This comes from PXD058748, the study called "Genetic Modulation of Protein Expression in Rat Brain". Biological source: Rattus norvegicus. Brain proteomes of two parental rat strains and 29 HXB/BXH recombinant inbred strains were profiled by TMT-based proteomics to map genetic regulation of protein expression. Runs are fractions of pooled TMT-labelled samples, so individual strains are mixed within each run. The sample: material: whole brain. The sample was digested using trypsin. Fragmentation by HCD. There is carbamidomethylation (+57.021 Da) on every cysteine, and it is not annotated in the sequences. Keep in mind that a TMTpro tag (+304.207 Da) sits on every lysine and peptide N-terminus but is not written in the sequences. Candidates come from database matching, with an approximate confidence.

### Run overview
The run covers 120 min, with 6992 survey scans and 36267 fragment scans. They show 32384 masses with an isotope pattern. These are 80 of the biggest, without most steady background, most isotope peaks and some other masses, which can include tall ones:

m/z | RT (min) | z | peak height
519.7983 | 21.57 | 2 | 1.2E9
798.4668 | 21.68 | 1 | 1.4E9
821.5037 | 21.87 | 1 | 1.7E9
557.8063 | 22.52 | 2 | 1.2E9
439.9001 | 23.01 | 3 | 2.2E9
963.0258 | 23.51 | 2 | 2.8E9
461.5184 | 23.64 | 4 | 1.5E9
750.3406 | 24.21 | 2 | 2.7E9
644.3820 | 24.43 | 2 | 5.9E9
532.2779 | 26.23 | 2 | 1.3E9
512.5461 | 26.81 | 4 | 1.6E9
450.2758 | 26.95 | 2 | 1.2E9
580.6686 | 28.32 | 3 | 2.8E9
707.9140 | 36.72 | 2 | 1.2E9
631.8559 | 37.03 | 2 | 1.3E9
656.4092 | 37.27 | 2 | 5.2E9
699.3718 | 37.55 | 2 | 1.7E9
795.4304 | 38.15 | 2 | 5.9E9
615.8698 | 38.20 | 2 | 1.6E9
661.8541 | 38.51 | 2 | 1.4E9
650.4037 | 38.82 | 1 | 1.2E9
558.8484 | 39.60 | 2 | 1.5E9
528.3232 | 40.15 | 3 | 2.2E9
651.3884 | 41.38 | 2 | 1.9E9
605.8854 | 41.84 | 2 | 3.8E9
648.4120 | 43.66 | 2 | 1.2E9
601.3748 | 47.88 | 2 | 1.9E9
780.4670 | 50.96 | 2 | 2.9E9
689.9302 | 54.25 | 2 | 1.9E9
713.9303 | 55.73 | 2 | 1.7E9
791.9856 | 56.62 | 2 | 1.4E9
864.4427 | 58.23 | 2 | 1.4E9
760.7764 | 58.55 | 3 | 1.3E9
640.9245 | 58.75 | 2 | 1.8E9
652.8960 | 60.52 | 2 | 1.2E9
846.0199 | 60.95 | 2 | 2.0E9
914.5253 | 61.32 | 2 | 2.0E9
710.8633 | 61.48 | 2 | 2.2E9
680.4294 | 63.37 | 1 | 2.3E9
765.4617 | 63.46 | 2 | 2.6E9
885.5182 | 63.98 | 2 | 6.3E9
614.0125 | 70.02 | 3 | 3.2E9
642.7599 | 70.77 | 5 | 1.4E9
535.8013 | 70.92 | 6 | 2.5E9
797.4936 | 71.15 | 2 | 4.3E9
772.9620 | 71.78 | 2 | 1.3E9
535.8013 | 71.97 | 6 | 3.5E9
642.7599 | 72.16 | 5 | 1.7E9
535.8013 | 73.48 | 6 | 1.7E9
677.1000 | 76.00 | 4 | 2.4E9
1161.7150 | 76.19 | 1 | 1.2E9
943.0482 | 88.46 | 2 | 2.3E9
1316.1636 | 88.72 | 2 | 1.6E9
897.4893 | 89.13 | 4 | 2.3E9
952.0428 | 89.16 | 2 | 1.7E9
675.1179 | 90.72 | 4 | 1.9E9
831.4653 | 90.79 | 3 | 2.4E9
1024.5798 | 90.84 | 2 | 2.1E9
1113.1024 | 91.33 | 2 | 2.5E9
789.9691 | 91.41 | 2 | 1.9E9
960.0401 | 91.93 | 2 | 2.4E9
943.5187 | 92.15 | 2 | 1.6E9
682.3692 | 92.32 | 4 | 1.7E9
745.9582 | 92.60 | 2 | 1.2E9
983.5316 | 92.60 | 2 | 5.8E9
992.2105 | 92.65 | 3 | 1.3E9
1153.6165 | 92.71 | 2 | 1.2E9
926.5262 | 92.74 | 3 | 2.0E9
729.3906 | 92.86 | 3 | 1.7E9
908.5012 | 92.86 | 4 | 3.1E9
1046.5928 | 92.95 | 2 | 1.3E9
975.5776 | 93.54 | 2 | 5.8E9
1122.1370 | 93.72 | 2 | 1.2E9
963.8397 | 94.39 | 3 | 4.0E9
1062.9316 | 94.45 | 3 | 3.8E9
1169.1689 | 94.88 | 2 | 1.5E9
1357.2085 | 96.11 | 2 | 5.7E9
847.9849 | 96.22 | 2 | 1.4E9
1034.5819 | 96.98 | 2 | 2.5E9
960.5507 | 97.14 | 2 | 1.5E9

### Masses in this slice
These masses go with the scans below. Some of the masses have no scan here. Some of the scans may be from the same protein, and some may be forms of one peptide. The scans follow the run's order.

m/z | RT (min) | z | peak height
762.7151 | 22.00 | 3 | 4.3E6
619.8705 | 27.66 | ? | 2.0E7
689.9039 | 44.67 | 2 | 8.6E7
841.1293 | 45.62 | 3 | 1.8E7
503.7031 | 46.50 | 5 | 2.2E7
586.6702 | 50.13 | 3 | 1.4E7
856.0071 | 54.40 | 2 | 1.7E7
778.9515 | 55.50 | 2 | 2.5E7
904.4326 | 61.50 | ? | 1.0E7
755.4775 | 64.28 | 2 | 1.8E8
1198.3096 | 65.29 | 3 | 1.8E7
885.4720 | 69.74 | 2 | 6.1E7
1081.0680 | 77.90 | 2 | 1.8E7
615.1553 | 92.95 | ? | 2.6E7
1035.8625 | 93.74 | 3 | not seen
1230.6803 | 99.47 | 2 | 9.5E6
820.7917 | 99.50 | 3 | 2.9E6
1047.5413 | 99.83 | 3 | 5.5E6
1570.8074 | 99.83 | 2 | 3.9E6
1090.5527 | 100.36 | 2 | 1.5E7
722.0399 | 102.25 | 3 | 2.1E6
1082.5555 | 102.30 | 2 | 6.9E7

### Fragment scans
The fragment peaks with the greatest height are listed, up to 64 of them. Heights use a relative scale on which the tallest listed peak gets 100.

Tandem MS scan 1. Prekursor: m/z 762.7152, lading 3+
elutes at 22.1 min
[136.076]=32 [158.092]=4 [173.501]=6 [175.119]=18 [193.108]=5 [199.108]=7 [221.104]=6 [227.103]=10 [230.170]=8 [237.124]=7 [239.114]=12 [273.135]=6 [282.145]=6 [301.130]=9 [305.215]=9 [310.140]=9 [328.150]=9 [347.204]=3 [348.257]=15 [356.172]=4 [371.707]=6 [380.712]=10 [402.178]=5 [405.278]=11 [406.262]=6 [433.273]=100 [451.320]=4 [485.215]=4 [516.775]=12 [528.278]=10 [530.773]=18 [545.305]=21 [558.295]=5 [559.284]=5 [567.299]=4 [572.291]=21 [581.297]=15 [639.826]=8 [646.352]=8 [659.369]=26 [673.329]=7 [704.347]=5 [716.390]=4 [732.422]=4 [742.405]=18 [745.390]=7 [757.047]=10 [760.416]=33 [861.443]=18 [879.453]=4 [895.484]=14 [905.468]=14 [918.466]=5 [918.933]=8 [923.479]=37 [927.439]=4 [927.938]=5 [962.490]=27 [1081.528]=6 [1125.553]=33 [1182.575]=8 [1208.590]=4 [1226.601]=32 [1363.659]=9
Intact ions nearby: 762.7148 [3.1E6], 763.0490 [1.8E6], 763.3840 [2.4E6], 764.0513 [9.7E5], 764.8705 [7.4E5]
Matched peaks:
mz,ion
175.119,y1
347.204,y3
545.305,y5
646.352,y6
861.443,y8
962.490,y9
1125.553,y10
1226.601,y11
1363.659,y12
927.439,y16^2
433.273,b1
659.369,b3
760.416,b4
923.479,b5
530.773,b6^2
581.297,b7^2
158.092,y1-NH3
528.278,y5-NH3
1208.590,y11-H2O
673.329,y12-H2O^2
918.933,y16-NH3^2
742.405,b4-H2O
905.468,b5-H2O
572.291,b7-H2O^2
704.347,b9-H2O^2
405.278,a1
732.422,a4
895.484,a5
757.047,precursor-NH3^3
199.108,int(TP)
221.104,int(HT-H2O)
227.103,int(PE)
239.114,int(HT)
273.135,int(YH-CO)
301.130,int(YH)
310.140,int(PET-H2O)
328.150,int(PET)
402.178,int(TYH)
136.076,imm. Y
305.215,cleaved tag
927.938,y16^2 isotope
Leading candidate: QPETYHTYTTNTPTTAR
How sure: high, 99%

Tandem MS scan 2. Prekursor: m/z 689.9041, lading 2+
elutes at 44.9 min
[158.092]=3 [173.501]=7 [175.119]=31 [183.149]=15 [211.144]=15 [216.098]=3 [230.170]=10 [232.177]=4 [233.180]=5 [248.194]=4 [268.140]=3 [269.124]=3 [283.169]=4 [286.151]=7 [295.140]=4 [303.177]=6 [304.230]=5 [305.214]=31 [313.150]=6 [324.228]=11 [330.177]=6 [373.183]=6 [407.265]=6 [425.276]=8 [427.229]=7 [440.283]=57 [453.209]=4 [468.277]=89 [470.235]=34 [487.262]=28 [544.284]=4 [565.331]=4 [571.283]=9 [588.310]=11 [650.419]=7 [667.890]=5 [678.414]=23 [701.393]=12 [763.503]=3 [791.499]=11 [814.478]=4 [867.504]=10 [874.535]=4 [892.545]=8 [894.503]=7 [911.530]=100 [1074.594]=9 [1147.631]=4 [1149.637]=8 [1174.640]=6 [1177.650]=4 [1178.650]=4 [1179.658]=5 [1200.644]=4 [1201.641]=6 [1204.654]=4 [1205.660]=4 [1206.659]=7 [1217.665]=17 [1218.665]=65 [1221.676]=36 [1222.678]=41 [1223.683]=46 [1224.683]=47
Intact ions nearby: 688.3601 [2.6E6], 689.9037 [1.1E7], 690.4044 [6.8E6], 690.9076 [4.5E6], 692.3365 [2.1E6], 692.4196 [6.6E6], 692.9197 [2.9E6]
Matched peaks:
mz,ion
175.119,y1
303.177,y2
487.262,y4
588.310,y5
701.393,y6
814.478,y7
911.530,y8
468.277,b1
565.331,b2
678.414,b3
791.499,b4
892.545,b5
158.092,y1-NH3
286.151,y2-NH3
373.183,y3-NH3
470.235,y4-NH3
571.283,y5-NH3
894.503,y8-NH3
874.535,b5-H2O
440.283,a1
650.419,a3
763.503,a4
183.149,int(PI-CO)
211.144,int(PI)
216.098,int(SQ)
295.140,int(PSQ-H2O)
313.150,int(PSQ)
324.228,int(PII)
425.276,int(PIIT)
305.214,cleaved tag
Leading candidate: YPIITPSQR
How sure: high, 99%

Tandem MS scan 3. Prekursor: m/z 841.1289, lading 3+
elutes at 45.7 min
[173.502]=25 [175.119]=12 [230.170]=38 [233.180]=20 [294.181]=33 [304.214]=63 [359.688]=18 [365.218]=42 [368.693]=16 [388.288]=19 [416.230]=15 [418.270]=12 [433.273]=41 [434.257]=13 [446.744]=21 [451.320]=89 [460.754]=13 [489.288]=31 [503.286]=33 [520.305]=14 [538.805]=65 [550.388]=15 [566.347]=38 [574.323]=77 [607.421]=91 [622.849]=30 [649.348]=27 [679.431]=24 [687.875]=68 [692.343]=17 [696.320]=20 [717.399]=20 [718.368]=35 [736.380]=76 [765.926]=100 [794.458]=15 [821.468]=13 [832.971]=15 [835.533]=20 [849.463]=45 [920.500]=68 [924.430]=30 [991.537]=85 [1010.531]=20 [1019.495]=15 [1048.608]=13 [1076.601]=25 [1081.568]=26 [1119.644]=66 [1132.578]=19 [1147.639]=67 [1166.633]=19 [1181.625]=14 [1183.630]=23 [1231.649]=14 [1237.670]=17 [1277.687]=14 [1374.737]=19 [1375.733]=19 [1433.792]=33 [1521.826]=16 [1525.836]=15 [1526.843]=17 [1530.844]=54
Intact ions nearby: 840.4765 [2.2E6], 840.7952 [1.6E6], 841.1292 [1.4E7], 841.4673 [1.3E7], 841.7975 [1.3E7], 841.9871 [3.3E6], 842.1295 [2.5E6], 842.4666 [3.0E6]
Matched peaks:
mz,ion
451.320,y1
566.347,y2
679.431,y3
794.458,y4
1010.531,y6
1081.568,y7
1277.687,y9
1374.737,y10
687.875,y10^2
446.744,b5^2
503.286,b6^2
1076.601,b7
538.805,b7^2
1147.639,b8
574.323,b8^2
622.849,b9^2
1048.608,a7
1119.644,a8
294.181,int(PPV)
365.218,int(APPV)
1375.733,y10 isotope
Leading candidate: RQSESIAAPPVASEDIDK
How sure: high, 99%

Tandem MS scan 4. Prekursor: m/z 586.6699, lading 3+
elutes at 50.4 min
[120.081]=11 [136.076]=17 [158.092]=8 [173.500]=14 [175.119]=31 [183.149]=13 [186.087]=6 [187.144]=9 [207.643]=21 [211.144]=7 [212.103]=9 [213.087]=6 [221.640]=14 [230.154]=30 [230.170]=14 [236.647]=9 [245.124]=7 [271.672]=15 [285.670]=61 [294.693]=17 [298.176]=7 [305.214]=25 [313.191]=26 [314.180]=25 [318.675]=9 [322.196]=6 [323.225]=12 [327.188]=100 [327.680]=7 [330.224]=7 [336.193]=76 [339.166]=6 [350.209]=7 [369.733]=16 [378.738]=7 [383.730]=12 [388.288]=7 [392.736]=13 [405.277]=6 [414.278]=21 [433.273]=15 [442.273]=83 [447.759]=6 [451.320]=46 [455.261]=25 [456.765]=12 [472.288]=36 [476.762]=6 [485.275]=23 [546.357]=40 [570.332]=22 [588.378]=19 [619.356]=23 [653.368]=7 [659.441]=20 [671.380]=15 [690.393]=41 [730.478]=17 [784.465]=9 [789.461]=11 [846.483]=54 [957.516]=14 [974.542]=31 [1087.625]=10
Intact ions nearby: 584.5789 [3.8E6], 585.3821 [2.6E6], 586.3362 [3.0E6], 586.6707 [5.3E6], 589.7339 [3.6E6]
Matched peaks:
mz,ion
175.119,y1
472.288,y4
236.647,y4^2
619.356,y5
690.393,y6
789.461,y7
846.483,y8
974.542,y9
1087.625,y10
442.273,b1
221.640,b1^2
570.332,b2
285.670,b2^2
671.380,b3
336.193,b3^2
784.465,b4
392.736,b4^2
456.765,b5^2
485.275,b6^2
158.092,y1-NH3
245.124,y2-NH3
455.261,y4-NH3
957.516,y9-NH3
653.368,b3-H2O
327.188,b3-H2O^2
327.680,b3-NH3^2
383.730,b4-H2O^2
447.759,b5-H2O^2
476.762,b6-NH3^2
414.278,a1
183.149,int(PI-CO)
186.087,int(QG)
211.144,int(PI)
298.176,int(PIS)
120.081,imm. F
305.214,cleaved tag
Leading candidate: HQTLQGVAFPISR
How sure: high, 99%

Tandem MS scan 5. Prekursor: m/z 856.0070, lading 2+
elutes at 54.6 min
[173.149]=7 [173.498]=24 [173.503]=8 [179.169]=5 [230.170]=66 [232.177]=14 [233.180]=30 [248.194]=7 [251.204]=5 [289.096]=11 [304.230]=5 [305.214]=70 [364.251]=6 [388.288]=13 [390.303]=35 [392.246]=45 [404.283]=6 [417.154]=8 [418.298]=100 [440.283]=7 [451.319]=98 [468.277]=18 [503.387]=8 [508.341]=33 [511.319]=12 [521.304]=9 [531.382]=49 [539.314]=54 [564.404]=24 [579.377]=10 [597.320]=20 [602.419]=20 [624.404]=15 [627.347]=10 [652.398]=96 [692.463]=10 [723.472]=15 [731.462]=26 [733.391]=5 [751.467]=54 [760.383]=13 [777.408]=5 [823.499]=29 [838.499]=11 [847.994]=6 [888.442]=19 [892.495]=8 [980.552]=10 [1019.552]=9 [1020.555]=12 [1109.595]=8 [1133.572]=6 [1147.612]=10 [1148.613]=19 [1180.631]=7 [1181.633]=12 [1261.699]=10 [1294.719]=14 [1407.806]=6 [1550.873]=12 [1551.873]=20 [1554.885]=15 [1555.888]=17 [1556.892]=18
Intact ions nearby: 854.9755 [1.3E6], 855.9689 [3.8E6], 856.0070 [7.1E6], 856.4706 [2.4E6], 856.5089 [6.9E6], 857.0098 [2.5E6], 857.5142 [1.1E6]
Matched peaks:
mz,ion
451.319,y1
564.404,y2
692.463,y3
980.552,y5
1109.595,y6
1180.631,y7
418.298,b1
531.382,b2
602.419,b3
731.462,b4
1019.552,b6
1147.612,b7
390.303,a1
503.387,a2
417.154,int(CQQ)
305.214,cleaved tag
Leading candidate: LIAECQQLK
How sure: high, 99%
Likely also present: YEYQPFAGK, charge 2, m/z 855.97; its peaks: y2 508.341, y3 579.377, b2 597.320, b3 760.383, y5 823.499, b4 888.442

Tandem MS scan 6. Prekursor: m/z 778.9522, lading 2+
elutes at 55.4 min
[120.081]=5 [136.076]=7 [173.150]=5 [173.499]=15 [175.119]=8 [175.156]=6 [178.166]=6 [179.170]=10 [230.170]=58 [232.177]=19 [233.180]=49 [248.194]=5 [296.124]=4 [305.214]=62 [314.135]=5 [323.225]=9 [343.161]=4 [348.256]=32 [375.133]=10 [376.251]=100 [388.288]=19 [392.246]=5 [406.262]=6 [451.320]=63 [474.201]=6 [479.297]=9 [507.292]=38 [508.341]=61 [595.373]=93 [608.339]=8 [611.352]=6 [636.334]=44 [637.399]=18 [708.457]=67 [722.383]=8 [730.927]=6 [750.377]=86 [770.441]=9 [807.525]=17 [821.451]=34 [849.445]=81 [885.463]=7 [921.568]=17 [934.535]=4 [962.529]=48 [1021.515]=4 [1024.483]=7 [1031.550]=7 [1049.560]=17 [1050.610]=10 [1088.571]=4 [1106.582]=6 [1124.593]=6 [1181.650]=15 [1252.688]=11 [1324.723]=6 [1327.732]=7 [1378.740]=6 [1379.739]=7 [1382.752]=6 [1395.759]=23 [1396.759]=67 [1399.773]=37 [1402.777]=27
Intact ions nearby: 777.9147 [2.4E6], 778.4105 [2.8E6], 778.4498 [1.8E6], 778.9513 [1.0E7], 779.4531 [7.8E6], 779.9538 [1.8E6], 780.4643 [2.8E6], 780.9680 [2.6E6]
Matched peaks:
mz,ion
451.320,y1
508.341,y2
595.373,y3
708.457,y4
807.525,y5
921.568,y6
1050.610,y7
1181.650,y8
376.251,b1
507.292,b2
636.334,b3
750.377,b4
849.445,b5
962.529,b6
1049.560,b7
1106.582,b8
1031.550,b7-H2O
1088.571,b8-H2O
348.256,a1
479.297,a2
608.339,a3
722.383,a4
821.451,a5
934.535,a6
770.441,precursor-NH3^2
343.161,int(ENV)
375.133,int(MEN)
474.201,int(MENV)
305.214,cleaved tag
Leading candidate: AMENVLSGK
How sure: high, 99%

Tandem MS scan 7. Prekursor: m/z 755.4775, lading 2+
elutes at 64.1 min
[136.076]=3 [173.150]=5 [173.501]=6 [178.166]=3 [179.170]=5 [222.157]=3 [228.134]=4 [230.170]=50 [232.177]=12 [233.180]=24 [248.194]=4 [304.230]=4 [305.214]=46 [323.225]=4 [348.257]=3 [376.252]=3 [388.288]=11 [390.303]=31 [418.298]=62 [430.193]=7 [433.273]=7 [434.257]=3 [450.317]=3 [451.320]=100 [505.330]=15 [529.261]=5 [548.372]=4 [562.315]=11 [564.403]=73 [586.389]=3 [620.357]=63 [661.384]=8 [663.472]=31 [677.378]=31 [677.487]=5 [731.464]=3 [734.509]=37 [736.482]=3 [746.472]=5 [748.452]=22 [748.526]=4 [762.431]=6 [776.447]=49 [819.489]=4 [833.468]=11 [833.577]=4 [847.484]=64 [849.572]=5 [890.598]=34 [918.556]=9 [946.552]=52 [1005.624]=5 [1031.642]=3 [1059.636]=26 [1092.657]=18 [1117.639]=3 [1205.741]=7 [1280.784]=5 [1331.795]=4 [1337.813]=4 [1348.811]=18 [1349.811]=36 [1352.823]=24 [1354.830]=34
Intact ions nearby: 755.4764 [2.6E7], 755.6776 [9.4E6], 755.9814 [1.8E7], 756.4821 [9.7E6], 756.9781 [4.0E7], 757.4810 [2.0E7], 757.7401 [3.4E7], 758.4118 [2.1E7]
Matched peaks:
mz,ion
451.320,y1
564.403,y2
663.472,y3
734.509,y4
833.577,y5
890.598,y6
1005.624,y7
1092.657,y8
418.298,b1
505.330,b2
620.357,b3
677.378,b4
776.447,b5
847.484,b6
946.552,b7
1059.636,b8
390.303,a1
748.452,a5
819.489,a6
918.556,a7
1031.642,a8
746.472,precursor-H2O^2
228.134,int(GVA)
305.214,cleaved tag
Leading candidate: LSDGVAVLK
How sure: high, 99%

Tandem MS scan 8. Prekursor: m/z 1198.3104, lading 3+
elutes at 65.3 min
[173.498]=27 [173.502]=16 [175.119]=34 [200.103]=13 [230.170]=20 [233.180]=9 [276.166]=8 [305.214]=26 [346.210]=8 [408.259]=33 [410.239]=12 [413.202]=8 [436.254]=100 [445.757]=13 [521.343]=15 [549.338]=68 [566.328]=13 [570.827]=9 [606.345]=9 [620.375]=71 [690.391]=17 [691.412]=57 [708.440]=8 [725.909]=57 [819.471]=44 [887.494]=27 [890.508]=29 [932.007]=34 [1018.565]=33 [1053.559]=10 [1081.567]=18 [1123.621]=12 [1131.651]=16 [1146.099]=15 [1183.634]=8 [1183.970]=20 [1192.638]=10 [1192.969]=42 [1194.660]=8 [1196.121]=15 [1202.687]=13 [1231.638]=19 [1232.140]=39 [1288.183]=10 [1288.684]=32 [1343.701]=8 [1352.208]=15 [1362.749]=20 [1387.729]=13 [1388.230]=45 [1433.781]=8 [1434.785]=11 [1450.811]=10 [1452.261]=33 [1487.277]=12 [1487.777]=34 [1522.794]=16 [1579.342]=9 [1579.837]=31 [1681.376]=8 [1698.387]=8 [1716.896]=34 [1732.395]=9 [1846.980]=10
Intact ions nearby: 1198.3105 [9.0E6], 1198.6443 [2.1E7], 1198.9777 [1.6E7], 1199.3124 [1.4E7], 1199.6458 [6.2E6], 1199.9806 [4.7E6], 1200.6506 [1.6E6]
Matched peaks:
mz,ion
175.119,y1
276.166,y2
887.494,y8
570.827,y10^2
606.345,y11^2
690.391,y13^2
1450.811,y14
725.909,y14^2
932.007,y18^2
1081.567,y22^2
1196.121,y24^2
1231.638,y25^2
1288.183,y26^2
1352.208,y27^2
1387.729,y28^2
1487.277,y30^2
1522.794,y31^2
1579.342,y32^2
436.254,b1
549.338,b2
620.375,b3
691.412,b4
819.471,b5
890.508,b6
1018.565,b7
1131.651,b8
1202.687,b9
1123.621,y10-NH3
1194.660,y11-NH3
1362.749,y13-NH3
1433.781,y14-NH3
1343.701,y27-NH3^2
408.259,a1
521.343,a2
1192.638,precursor-NH3^3
200.103,int(AQ)
413.202,int(PSVE)
305.214,cleaved tag
1192.969,precursor-NH3^3 isotope
1232.140,y25^2 isotope
1434.785,y14-NH3 isotope
1487.777,y30^2 isotope
1579.837,y32^2 isotope
Leading candidate: MLAAQAQLATQGGGQPSVEAPAAPRPTATQLTR
How sure: high, 99%

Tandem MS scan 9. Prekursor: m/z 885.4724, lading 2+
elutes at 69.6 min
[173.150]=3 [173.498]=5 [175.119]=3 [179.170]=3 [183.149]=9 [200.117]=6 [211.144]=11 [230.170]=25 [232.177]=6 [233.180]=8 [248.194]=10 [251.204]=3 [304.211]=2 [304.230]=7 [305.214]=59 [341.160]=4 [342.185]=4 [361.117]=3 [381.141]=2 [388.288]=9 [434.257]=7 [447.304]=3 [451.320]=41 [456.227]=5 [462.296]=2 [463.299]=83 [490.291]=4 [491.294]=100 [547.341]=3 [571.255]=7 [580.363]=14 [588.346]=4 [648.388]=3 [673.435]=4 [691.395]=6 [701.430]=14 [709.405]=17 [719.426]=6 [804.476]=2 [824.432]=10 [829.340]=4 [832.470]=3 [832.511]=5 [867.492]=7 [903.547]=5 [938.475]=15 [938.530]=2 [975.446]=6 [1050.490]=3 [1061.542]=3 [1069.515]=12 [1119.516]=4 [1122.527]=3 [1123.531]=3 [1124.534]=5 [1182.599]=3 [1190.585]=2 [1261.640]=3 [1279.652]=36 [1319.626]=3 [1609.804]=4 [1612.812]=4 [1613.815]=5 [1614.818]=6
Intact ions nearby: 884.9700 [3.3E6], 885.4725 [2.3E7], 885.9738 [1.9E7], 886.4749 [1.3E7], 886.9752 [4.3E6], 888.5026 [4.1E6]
Matched peaks:
mz,ion
451.320,y1
580.363,y2
709.405,y3
824.432,y4
938.475,y5
1069.515,y6
1182.599,y7
1279.652,y8
491.294,b1
588.346,b2
701.430,b3
832.470,b4
1061.542,b6
1190.585,b7
1319.626,b8
691.395,y3-H2O
1261.640,y8-H2O
463.299,a1
673.435,a3
804.476,a4
183.149,int(PL-CO)
211.144,int(PL)
342.185,int(PLM)
361.117,int(MND)
456.227,int(PLMN)
571.255,int(PLMND)
305.214,cleaved tag
Leading candidate: WPLMNDEEK
How sure: high, 99%

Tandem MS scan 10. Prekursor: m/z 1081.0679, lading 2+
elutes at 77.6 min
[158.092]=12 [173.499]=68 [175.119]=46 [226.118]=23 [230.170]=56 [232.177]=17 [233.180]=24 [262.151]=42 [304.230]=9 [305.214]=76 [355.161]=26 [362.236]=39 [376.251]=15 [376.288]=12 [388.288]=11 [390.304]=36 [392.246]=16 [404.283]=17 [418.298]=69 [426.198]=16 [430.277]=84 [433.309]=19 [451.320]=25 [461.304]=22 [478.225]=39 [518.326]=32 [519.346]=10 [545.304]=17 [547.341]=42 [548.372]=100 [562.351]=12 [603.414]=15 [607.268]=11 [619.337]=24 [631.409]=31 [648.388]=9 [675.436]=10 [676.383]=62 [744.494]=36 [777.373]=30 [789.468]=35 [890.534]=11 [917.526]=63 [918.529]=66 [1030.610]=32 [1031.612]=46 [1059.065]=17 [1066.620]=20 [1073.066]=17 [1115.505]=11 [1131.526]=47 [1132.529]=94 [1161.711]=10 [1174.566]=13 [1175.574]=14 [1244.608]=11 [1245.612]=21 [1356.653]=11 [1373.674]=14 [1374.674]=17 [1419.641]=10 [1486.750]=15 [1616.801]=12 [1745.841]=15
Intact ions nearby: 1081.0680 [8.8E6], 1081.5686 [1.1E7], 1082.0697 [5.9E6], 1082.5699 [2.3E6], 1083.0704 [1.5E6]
Matched peaks:
mz,ion
175.119,y1
262.151,y2
478.225,y4
607.268,y5
777.373,y7
1131.526,y10
1244.608,y11
418.298,b1
547.341,b2
676.383,b3
789.468,b4
917.526,b5
1030.610,b6
158.092,y1-NH3
390.304,a1
519.346,a2
648.388,a3
355.161,int(PQE)
426.198,int(PQEA)
305.214,cleaved tag
918.529,b5 isotope
Leading candidate: LEELQLPQEAVESESR
How sure: high, 99%

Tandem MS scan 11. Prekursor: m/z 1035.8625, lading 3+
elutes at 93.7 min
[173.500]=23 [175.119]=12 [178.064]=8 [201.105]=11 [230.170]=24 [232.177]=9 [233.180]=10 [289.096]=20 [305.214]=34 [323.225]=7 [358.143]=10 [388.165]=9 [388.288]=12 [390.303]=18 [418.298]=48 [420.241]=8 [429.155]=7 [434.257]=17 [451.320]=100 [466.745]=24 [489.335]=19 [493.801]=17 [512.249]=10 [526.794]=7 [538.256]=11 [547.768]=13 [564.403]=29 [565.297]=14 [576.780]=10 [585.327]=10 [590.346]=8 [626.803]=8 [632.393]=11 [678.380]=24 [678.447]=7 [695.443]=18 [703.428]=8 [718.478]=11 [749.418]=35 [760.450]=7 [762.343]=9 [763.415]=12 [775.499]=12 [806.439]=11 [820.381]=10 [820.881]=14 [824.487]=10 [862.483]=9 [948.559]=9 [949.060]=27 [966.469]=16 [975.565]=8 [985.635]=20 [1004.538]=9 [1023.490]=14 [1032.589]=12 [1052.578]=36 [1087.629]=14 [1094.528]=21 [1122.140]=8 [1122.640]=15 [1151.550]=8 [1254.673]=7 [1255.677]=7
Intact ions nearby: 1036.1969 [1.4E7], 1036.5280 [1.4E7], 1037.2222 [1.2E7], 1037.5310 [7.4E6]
Matched peaks:
mz,ion
451.320,y1
564.403,y2
695.443,y3
824.487,y4
1052.578,y6
526.794,y6^2
1254.673,y8
434.257,b1
565.297,b2
678.380,b3
749.418,b4
806.439,b5
966.469,b6
1023.490,b7
1094.528,b8
1151.550,b9
289.096,int(AGC)
358.143,int(PME)
388.165,int(CQV)
305.214,cleaved tag
1255.677,y8 isotope
Leading candidate: EMLAGCGAGTCQVIVTTPMEMLK
How sure: high, 99%

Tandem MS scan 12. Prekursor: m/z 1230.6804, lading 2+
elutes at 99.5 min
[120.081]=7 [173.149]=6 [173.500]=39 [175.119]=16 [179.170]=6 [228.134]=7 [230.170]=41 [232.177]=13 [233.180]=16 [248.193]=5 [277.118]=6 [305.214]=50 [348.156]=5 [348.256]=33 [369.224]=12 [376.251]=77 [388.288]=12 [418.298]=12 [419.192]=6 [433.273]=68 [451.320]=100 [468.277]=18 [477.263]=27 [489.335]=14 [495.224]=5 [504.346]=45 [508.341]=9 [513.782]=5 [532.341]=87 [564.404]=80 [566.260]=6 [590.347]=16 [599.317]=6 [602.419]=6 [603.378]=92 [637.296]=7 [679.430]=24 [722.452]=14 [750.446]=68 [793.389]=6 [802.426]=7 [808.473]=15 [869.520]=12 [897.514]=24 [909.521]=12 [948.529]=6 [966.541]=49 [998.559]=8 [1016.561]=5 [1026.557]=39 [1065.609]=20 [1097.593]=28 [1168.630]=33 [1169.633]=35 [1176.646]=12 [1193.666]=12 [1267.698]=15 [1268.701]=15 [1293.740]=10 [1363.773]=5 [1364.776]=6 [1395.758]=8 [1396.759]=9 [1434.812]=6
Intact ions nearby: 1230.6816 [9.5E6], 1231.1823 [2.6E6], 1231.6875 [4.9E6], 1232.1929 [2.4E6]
Matched peaks:
mz,ion
451.320,y1
564.404,y2
679.430,y3
808.473,y4
909.521,y5
966.541,y6
1065.609,y7
1193.666,y8
1363.773,y10
1434.812,y11
376.251,b1
433.273,b2
532.341,b3
603.378,b4
750.446,b5
897.514,b6
1026.557,b7
1097.593,b8
1168.630,b9
1267.698,b10
1395.758,b11
948.529,y6-H2O
1176.646,y8-NH3
348.256,a1
504.346,a3
722.452,a5
869.520,a6
998.559,a7
228.134,int(VQ)
277.118,int(FE)
348.156,int(FEA)
419.192,int(FEAA)
495.224,int(AFFE)
120.081,imm. F
305.214,cleaved tag
1169.633,b9 isotope
1268.701,b10 isotope
1364.776,y10 isotope
1396.759,b11 isotope
Leading candidate: AGVAFFEAAVQVGTEDLK
How sure: high, 99%

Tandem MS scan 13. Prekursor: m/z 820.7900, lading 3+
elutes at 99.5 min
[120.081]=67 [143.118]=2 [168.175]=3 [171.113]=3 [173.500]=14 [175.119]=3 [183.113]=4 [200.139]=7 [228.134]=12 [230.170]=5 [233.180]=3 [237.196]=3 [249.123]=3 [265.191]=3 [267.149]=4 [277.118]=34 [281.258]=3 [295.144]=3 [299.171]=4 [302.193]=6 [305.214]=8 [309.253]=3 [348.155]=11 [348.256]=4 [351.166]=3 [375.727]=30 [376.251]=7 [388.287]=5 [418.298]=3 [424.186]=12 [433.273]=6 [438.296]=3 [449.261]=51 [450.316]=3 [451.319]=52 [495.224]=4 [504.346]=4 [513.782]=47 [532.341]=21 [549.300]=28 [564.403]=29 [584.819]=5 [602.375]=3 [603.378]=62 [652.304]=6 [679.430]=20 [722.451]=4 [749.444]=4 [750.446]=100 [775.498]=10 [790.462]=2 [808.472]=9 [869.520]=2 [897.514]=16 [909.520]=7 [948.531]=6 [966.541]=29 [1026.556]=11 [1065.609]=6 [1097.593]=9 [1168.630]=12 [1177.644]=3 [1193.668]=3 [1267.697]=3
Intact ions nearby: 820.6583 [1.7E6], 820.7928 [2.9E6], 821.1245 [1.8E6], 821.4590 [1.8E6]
The same neutral mass as scan 12, at another charge and at about the same time. The peaks in common include scan 12's y1, y2, y3, y4, y5, y6, y7 and y8.
Matched peaks:
mz,ion
451.319,y1
564.403,y2
679.430,y3
808.472,y4
909.520,y5
966.541,y6
1065.609,y7
1193.668,y8
376.251,b1
433.273,b2
532.341,b3
603.378,b4
750.446,b5
897.514,b6
1026.556,b7
1097.593,b8
1168.630,b9
1267.697,b10
790.462,y4-H2O
948.531,y6-H2O
348.256,a1
504.346,a3
722.451,a5
869.520,a6
143.118,int(VA-CO)
171.113,int(VA)
200.139,int(VQ-CO)
228.134,int(VQ)
249.123,int(FE-CO)
267.149,int(FF-CO)
277.118,int(FE)
295.144,int(FF)
299.171,int(AVQ)
348.155,int(FEA)
424.186,int(FFE)
495.224,int(AFFE)
120.081,imm. F
305.214,cleaved tag
Leading candidate: AGVAFFEAAVQVGTEDLK
How sure: high, 99%

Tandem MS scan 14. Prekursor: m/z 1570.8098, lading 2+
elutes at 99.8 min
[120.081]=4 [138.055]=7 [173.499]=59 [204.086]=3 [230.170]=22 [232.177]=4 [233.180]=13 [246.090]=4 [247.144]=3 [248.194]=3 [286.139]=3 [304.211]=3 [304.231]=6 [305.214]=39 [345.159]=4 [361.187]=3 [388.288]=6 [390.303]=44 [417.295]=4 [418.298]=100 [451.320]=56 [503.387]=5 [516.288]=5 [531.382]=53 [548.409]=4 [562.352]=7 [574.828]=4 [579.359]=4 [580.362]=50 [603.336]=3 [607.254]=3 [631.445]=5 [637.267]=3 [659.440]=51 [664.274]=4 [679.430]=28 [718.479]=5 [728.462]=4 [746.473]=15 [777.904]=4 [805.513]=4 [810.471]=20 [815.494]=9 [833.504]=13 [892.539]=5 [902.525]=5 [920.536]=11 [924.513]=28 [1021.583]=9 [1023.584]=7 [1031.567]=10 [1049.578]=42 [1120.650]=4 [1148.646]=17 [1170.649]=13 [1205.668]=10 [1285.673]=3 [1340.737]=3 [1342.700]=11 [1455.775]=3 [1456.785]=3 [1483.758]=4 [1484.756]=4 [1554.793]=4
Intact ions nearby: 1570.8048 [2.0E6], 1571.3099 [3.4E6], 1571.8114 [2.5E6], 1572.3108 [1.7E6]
Matched peaks:
mz,ion
451.320,y1
580.362,y2
679.430,y3
810.471,y4
924.513,y5
1023.584,y6
1170.649,y7
1285.673,y8
1342.700,y9
1455.775,y10
418.298,b1
531.382,b2
659.440,b3
746.473,b4
833.504,b5
920.536,b6
1049.578,b7
1148.646,b8
1205.668,b9
1483.758,b11
1554.793,b12
562.352,y2-H2O
728.462,b4-H2O
815.494,b5-H2O
902.525,b6-H2O
1031.567,b7-H2O
390.303,a1
503.387,a2
631.445,a3
718.479,a4
805.513,a5
892.539,a6
1021.583,a7
1120.650,a8
246.090,int(NM)
247.144,int(FV)
286.139,int(EVG)
345.159,int(VNM)
361.187,int(FVN)
120.081,imm. F
305.214,cleaved tag
1456.785,y10 isotope
1484.756,b11 isotope
Leading candidate: ILQSSSEVGYDAMLGDFVNMVEK
How sure: high, 99%

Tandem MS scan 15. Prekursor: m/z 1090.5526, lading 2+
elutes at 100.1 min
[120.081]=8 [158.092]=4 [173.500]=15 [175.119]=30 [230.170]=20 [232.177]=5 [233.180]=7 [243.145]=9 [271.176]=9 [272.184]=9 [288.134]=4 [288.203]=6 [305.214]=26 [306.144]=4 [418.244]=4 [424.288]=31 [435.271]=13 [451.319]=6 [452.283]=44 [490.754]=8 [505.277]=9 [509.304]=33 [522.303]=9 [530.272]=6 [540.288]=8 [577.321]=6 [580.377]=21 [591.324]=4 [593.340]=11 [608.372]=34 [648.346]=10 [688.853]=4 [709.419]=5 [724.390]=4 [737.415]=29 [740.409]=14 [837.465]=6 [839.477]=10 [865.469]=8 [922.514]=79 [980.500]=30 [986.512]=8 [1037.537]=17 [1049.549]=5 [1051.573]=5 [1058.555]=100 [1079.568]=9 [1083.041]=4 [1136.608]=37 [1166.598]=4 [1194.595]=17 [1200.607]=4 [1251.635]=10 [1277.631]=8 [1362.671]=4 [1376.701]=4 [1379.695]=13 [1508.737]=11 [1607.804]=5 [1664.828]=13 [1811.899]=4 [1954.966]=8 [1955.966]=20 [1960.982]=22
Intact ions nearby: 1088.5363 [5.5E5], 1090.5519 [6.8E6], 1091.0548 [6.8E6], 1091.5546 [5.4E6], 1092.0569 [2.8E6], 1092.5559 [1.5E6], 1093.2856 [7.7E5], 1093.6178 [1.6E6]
Matched peaks:
mz,ion
175.119,y1
288.203,y2
435.271,y3
522.303,y4
593.340,y5
740.409,y6
839.477,y7
986.512,y8
1200.607,y10
452.283,b1
509.304,b2
608.372,b3
737.415,b4
865.469,b5
980.500,b6
1079.568,b7
1194.595,b8
158.092,y1-NH3
271.176,y2-NH3
418.244,y3-NH3
505.277,y4-NH3
922.514,y8-CH4SO
1037.537,y9-CH4SO
1136.608,y10-CH4SO
1251.635,y11-CH4SO
1379.695,y12-CH4SO
1508.737,y13-CH4SO
1607.804,y14-CH4SO
1664.828,y15-CH4SO
1277.631,b9-CH4SO
1376.701,b10-CH4SO
424.288,a1
580.377,a3
709.419,a4
1051.573,a7
1166.598,a8
1058.555,precursor-CH4SO^2
288.134,int(FAS-H2O)
306.144,int(FAS)
120.081,imm. F
305.214,cleaved tag
Leading candidate: FGVEQDVDM(ox)VFASFIR
How sure: high, 99%

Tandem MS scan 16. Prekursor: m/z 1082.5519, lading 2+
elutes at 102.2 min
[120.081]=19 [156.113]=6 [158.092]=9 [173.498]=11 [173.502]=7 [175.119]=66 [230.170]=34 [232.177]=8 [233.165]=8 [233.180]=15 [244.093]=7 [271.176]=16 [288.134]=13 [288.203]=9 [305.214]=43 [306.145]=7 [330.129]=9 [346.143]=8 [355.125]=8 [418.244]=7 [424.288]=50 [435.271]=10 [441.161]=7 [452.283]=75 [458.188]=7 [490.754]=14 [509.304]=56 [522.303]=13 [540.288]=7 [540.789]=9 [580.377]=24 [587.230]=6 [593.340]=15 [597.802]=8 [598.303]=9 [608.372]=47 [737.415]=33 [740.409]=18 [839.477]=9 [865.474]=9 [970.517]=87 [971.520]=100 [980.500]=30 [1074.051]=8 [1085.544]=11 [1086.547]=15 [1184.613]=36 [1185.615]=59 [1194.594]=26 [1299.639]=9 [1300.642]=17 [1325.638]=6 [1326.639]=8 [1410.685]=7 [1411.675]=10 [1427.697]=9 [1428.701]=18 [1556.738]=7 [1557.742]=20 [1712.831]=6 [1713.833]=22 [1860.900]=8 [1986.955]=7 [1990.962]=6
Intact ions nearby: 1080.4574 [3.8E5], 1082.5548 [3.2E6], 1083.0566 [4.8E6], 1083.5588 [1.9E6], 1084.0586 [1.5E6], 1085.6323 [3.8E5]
Relative to scan 15, the neutral mass is about 16.00 Da lighter. Shared peaks include that scan's b8, y1, y2, y3, y4, y5, y6 and y7. Moved by the same mass: that scan's y8 to 970.517, y10 to 1184.613.
Matched peaks:
mz,ion
175.119,y1
288.203,y2
435.271,y3
522.303,y4
593.340,y5
740.409,y6
839.477,y7
970.517,y8
1085.544,y9
1184.613,y10
1299.639,y11
1427.697,y12
1556.738,y13
1712.831,y15
452.283,b1
509.304,b2
608.372,b3
737.415,b4
865.474,b5
980.500,b6
1194.594,b8
1325.638,b9
158.092,y1-NH3
271.176,y2-NH3
418.244,y3-NH3
424.288,a1
580.377,a3
1074.051,precursor-NH3^2
244.093,int(QD)
288.134,int(FAS-H2O)
306.145,int(FAS)
330.129,int(DVD)
346.143,int(VDM)
458.188,int(QDVD)
120.081,imm. F
305.214,cleaved tag
971.520,y8 isotope
1086.547,y9 isotope
1326.639,b9 isotope
Leading candidate: FGVEQDVDMVFASFIR
How sure: high, 99%

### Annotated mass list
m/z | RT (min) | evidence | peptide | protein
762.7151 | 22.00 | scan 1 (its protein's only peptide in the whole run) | QPETYHTYTTNTPTTAR | Hcfc1 (rests on one peptide)
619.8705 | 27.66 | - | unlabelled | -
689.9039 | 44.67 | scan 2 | YPIITPSQR | Bcan
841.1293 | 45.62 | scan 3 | RQSESIAAPPVASEDIDK | Dmxl2
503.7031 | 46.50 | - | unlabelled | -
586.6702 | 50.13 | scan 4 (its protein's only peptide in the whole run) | HQTLQGVAFPISR | Twf1 (rests on one peptide)
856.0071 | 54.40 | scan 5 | LIAECQQLK | Sik3
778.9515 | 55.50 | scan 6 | AMENVLSGK | Ndufa2
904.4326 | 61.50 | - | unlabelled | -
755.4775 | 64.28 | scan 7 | LSDGVAVLK | Hspd1
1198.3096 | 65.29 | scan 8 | MLAAQAQLATQGGGQPSVEAPAAPRPTATQLTR | Slc25a22
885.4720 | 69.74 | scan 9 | WPLMNDEEK | Dmxl2
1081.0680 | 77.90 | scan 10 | LEELQLPQEAVESESR | Bcan
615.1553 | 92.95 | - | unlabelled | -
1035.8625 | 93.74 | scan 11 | EMLAGCGAGTCQVIVTTPMEMLK | Slc25a22
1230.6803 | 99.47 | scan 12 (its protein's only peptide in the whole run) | AGVAFFEAAVQVGTEDLK | Gpsm1 (rests on one peptide)
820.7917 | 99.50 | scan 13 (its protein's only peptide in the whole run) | AGVAFFEAAVQVGTEDLK | Gpsm1 (rests on one peptide)
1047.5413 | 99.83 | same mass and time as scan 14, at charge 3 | ILQSSSEVGYDAMLGDFVNMVEK | Hspd1
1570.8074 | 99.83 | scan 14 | ILQSSSEVGYDAMLGDFVNMVEK | Hspd1
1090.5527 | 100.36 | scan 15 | FGVEQDVDM(ox)VFASFIR | Pkm
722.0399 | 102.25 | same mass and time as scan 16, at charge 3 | FGVEQDVDMVFASFIR | Pkm
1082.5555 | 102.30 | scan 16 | FGVEQDVDMVFASFIR | Pkm

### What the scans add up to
- Scans 2 and 10: 2 peptides of Brevican core protein (Bcan, P55068). These scans cover residues 312-320 and 382-397 of its 883 residues.
- Scans 3 and 9: 2 peptides of Dmx-like 2 (Dmxl2, F1M3W5). These scans cover residues 1053-1061 and 2395-2412 of its 3056 residues.
- Scans 7 and 14: 2 peptides of 60 kDa heat shock protein, mitochondrial (Hspd1, P63039). These scans cover residues 397-405 and 494-516 of its 573 residues.
- Scans 8 and 11: 2 peptides of Mitochondrial glutamate carrier 1 (Slc25a22, A0A0G2K5L2). These scans cover residues 106-128 and 143-175 of its 323 residues.